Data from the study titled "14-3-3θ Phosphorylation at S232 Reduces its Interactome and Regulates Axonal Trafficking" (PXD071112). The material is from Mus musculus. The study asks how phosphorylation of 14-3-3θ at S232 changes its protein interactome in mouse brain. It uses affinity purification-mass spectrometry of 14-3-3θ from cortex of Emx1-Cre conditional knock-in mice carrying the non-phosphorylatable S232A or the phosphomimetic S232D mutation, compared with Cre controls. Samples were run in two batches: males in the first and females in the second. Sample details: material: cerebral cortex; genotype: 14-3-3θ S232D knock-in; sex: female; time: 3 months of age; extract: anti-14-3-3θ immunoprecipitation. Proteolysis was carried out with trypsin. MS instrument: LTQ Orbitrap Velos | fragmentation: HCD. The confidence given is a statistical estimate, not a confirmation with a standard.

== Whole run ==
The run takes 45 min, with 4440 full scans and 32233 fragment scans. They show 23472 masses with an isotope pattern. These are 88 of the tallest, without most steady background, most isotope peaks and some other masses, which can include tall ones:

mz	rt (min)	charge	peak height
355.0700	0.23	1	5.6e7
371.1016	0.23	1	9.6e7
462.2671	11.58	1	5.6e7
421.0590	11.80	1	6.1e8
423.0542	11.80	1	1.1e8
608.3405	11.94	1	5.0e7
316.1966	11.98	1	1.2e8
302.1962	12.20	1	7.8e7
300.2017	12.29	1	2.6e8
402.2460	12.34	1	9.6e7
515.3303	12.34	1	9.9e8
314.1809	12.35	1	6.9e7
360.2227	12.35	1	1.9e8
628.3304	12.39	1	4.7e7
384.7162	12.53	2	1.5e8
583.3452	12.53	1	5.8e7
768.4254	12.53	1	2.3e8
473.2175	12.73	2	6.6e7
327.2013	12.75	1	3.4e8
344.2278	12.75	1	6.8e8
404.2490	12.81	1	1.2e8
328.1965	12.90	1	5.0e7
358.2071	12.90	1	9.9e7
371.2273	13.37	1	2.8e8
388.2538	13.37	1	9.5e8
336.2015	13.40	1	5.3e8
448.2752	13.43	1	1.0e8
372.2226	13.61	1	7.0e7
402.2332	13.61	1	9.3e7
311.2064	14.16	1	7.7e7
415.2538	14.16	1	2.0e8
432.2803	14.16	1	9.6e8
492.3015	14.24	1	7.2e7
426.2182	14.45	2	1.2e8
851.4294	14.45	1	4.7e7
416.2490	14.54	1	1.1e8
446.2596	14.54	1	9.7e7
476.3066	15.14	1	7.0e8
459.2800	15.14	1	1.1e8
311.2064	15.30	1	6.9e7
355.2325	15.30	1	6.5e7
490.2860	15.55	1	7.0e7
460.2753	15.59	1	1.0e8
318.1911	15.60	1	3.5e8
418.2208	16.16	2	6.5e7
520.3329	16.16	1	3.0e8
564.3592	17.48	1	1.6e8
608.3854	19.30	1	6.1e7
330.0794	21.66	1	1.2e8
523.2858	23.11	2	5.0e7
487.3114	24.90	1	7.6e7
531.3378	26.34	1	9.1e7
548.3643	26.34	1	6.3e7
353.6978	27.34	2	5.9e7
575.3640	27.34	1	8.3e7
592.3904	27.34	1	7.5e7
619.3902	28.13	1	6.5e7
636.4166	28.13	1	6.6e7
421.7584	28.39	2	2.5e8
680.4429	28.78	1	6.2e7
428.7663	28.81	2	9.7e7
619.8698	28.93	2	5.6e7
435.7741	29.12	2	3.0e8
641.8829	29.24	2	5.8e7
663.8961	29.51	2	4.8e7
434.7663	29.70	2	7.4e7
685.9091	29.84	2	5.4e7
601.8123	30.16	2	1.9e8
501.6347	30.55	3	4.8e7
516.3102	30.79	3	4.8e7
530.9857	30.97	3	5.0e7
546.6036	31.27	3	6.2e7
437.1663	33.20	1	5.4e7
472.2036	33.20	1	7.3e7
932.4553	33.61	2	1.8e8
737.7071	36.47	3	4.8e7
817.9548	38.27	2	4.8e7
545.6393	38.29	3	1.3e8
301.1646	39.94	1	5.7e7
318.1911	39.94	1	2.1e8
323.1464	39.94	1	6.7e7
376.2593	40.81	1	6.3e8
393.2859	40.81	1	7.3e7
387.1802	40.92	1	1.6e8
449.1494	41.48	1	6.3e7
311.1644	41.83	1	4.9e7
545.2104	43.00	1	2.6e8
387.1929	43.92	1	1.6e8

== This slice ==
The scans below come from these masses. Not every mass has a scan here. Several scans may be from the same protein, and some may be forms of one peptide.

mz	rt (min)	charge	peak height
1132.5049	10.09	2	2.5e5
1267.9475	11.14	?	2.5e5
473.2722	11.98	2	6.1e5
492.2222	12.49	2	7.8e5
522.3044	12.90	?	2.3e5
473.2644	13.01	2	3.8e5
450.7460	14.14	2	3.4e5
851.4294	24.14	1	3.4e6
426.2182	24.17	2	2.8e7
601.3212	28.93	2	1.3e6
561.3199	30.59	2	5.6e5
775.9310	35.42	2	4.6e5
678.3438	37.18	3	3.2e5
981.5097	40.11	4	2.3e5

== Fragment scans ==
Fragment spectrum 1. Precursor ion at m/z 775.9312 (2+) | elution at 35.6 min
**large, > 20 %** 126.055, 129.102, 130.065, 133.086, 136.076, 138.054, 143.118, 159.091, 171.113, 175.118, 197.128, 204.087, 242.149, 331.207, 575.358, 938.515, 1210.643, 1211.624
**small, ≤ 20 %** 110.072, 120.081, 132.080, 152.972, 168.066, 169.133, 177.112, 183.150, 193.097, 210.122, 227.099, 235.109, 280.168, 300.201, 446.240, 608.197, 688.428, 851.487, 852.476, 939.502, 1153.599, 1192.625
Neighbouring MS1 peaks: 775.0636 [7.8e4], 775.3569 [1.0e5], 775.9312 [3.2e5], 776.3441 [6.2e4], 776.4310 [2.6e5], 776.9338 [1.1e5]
Candidate: VAAVGSQSYLSSILR
Match confidence: 0.99
Fragment ions: b2 171.113, y11 1210.643, b3 242.149, a2 143.118, y1 175.118, imm. Y 136.076, y8 938.515, y5 575.358, y6 688.428, y7 851.487, y10 1153.599, y11-H2O 1192.625

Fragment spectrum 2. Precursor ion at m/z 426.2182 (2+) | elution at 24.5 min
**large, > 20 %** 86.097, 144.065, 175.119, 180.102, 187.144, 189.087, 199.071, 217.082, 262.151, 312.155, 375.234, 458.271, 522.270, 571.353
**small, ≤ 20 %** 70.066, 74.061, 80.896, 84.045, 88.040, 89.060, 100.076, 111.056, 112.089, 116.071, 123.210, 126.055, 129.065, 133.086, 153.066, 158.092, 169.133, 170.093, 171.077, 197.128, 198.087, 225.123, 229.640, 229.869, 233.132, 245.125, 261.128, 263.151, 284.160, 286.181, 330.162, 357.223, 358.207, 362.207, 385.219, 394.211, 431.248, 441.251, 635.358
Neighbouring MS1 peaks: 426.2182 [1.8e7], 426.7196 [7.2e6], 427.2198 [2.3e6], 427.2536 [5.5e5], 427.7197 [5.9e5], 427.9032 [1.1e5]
Candidate: DTLM[Oxidation]ISR
Match confidence: 0.99
Fragment ions: imm. L/I 86.097, y4-CH4SO 458.271, a2 189.087, y3 375.234, y1 175.119, y5-CH4SO 571.353, y2 262.151, y4 522.270, b2 217.082, b2-H2O 199.071, b3-H2O 312.155, a1 88.040, y2-NH3 245.125, imm. T 74.061, internal LM[Oxidation] 261.128, y5 635.358, y1-NH3 158.092, internal LM[Oxidation]-CO 233.132, y3-NH3 358.207, y3-H2O 357.223, b3 330.162

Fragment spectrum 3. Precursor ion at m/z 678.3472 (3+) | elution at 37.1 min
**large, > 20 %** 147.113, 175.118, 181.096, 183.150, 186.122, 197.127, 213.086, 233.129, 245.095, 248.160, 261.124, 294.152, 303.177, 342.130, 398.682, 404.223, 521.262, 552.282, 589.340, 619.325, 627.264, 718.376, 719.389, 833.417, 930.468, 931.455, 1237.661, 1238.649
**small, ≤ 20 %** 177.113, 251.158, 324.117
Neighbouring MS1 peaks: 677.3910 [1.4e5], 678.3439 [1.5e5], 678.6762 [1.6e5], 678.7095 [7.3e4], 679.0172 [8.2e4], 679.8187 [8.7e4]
Candidate: KYPYPM[Oxidation]PPLPDEGKTAGR
Match confidence: 0.90
Fragment ions: y9 930.468, internal PM[Oxidation] 245.095, y1 175.118, y7 718.376, internal YP-CO 233.129, y12++ 619.325, y6 589.340, y8 833.417, internal PD 213.086, b4 552.282, y12 1237.661, y4 404.223, internal YP 261.124, internal PDE 342.130, internal GK 186.122, y3 303.177, b6++ 398.682, internal PDE-H2O 324.117

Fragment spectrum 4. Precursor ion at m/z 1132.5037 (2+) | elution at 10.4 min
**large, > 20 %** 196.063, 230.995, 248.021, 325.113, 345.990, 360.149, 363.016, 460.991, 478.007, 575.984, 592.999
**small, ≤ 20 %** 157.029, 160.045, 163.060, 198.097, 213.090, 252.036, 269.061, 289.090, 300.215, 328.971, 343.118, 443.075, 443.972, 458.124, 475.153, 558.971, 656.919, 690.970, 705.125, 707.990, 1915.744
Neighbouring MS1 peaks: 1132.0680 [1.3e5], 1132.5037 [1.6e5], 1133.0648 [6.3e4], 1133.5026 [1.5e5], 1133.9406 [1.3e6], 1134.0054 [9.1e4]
Candidate: not identified

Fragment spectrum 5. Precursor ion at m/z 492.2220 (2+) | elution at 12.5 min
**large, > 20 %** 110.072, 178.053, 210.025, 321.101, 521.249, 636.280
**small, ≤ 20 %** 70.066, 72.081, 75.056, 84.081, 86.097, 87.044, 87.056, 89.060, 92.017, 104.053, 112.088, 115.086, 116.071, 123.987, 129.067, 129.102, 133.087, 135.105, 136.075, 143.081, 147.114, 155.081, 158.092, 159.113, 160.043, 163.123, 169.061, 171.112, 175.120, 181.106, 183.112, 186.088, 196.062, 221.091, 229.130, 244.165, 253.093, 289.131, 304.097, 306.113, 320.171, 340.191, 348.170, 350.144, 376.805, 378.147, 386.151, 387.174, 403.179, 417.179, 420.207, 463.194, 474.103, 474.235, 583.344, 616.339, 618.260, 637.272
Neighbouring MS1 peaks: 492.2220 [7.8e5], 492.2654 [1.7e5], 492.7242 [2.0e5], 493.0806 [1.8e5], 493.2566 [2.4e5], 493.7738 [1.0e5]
Candidate: [Gln->pyro-Glu]-QVHDTNMR
Match confidence: 0.99
Fragment ions: imm. H 110.072, y5 636.280, y4 521.249, y1 175.120, y6++ 387.174, a2 183.112, b3 348.170, internal HD 253.093, a3 320.171, y3 420.207, imm. V 72.081, b4 463.194, y1-NH3 158.092, y2-NH3 289.131, imm. N 87.056, imm. R-NH3 112.088, y5-H2O 618.260, imm. M 104.053, y3-NH3 403.179

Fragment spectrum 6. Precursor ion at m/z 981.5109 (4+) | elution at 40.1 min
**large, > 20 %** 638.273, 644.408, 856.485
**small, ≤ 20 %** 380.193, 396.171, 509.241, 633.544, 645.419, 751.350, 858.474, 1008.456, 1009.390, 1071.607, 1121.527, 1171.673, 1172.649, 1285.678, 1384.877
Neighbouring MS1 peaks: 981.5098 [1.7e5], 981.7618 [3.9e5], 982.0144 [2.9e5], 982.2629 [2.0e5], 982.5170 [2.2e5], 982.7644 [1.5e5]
Candidate: unknown

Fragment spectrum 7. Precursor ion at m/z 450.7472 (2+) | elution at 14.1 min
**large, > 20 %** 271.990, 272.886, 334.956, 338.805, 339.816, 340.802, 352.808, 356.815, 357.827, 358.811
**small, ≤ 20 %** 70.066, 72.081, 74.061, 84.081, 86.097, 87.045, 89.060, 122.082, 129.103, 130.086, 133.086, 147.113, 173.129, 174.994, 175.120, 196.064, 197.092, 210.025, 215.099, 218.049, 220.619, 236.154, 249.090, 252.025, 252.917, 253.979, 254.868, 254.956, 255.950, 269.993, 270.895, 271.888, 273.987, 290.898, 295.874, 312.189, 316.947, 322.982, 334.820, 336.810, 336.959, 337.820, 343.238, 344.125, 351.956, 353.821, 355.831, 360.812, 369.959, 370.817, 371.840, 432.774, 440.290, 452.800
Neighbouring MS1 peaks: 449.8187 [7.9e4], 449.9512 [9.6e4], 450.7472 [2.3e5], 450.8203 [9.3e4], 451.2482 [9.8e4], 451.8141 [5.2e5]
Candidate: [Acetyl]-ATM[Oxidation]VPPVK
Match confidence: 0.90
Fragment ions: y4 440.290, y1 147.113, imm. P 70.066, y1-H2O 129.103, imm. K-NH3 84.081, b3-H2O 344.125, y1-NH3 130.086, y3 343.238, imm. T 74.061, imm. V 72.081, b2-H2O 197.092, b2 215.099

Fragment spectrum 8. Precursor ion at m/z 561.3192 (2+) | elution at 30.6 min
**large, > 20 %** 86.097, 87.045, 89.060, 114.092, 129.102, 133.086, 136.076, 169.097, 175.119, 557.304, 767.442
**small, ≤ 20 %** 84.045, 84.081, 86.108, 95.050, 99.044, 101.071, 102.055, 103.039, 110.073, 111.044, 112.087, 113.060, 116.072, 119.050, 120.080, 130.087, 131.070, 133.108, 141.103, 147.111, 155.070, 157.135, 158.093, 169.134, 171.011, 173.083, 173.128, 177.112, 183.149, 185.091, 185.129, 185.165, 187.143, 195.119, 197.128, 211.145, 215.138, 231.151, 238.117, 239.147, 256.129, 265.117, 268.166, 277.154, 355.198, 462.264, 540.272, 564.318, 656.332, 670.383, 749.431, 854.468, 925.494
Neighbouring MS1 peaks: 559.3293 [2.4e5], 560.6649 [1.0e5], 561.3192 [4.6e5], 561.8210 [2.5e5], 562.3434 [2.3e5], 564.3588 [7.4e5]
Candidate: VPASPLPGLDR
Match confidence: 0.99
Fragment ions: imm. L/I 86.097, y1 175.119, y5 557.304, y7 767.442, internal PAS 256.129, b2 197.128, a2 169.134, y8 854.468, y1-NH3 158.093, internal PAS-H2O 238.117, y5-NH3 540.272, imm. R-NH3 112.087, b3 268.166, b4 355.198, y7-H2O 749.431, y6 670.383

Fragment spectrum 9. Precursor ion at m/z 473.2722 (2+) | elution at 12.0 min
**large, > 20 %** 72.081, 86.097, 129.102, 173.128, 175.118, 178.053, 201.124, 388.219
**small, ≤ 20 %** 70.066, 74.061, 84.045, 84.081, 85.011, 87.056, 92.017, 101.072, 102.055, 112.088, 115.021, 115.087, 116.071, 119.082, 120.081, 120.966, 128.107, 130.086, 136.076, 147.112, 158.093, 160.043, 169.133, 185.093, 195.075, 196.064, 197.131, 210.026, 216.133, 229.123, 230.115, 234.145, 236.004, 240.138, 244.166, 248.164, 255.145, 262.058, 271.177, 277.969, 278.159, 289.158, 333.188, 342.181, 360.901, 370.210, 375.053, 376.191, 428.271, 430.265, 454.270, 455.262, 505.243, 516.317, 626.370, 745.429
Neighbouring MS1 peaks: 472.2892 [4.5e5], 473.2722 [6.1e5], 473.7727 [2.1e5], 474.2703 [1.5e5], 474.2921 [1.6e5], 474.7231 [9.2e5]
Candidate: SLTQKPGSK
Match confidence: 0.98
Fragment ions: a2 173.128, y4 388.219, imm. L/I 86.097, y1-H2O 129.102, b2 201.124, imm. K-NH3 84.081, imm. P 70.066, y1 147.112, y5 516.317, internal TQKP 455.262, y1-NH3 130.086, y2 234.145, imm. T 74.061, imm. Q-NH3 84.045, y4-H2O 370.210, y2-H2O 216.133, y7 745.429, y6-H2O 626.370, imm. Q 101.072

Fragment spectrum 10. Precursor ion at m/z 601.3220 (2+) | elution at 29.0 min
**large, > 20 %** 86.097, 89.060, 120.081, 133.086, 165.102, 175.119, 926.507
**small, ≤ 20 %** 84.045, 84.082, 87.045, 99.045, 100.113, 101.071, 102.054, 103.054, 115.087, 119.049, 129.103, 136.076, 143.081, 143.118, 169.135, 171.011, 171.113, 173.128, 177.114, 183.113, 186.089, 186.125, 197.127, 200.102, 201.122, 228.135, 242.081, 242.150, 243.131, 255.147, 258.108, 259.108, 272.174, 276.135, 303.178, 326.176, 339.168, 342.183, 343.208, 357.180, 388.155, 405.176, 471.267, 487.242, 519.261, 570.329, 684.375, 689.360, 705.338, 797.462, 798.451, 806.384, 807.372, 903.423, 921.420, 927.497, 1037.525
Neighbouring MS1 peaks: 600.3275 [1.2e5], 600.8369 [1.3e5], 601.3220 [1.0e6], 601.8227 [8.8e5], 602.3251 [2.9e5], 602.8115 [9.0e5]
Candidate: FQELNVQAPR
Match confidence: 0.99
Fragment ions: imm. F 120.081, imm. L/I 86.097, y1 175.119, y8 926.507, b2 276.135, y7 797.462, y6 684.375, y2 272.174, y2-NH3 255.147, b2-NH3 259.108, y4 471.267, imm. Q 101.071, y3 343.208, y5 570.329, imm. E-H2O 84.045, b3 405.176, internal LN 228.135, y3-NH3 326.176, internal QE 258.108, imm. E 102.054, b3-NH3 388.155, y9-NH3 1037.525, internal QA 200.102, internal EL 243.131

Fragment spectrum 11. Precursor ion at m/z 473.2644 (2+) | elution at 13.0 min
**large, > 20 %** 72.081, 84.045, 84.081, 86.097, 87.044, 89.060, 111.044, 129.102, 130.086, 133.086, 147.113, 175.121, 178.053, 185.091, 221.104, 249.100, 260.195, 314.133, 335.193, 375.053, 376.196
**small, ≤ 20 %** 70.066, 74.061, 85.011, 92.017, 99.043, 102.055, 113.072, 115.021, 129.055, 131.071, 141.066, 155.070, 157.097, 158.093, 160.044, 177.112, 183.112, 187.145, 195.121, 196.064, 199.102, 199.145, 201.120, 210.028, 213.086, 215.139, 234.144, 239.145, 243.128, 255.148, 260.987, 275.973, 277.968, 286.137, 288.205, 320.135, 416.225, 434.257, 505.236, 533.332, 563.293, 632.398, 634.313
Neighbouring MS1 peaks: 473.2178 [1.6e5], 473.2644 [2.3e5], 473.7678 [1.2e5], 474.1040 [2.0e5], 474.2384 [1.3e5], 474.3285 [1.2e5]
Candidate: [Delta:H(2)C(2)]-TGEVVVTSK
Match confidence: 0.80
Next best: something unlisted (prob. 0.20)
Fragment ions: y1 147.113, y1-H2O 129.102, b2 185.091, imm. V 72.081, imm. E-H2O 84.045, y3 335.193, imm. K-NH3 84.081, y1-NH3 130.086, b3 314.133, y5 533.332, imm. E 102.055, a2 157.097, y2 234.144, y4 434.257, imm. T 74.061, y6 632.398, a3 286.137

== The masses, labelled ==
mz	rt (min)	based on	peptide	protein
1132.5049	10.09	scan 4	not assigned	-
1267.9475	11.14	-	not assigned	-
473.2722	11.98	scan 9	SLTQKPGSK	Rims1
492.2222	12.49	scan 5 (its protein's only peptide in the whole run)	[Gln->pyro-Glu]-QVHDTNMR	Sv2a (or a close relative) (rests on one peptide)
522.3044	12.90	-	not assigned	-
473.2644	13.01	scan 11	[Delta:H(2)C(2)]-TGEVVVTSK (uncertain)	Srcin1, if the peptide is right
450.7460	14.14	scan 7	[Acetyl]-ATM[Oxidation]VPPVK	Herc1
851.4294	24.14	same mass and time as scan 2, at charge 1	DTLM[Oxidation]ISR	-
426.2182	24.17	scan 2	DTLM[Oxidation]ISR	-
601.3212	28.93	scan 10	FQELNVQAPR	Lgi1
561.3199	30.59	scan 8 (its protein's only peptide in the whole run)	VPASPLPGLDR	Mark2 (rests on one peptide)
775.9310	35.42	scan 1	VAAVGSQSYLSSILR	Pacs1
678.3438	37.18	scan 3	KYPYPM[Oxidation]PPLPDEGKTAGR	Adam22
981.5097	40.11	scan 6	not assigned	-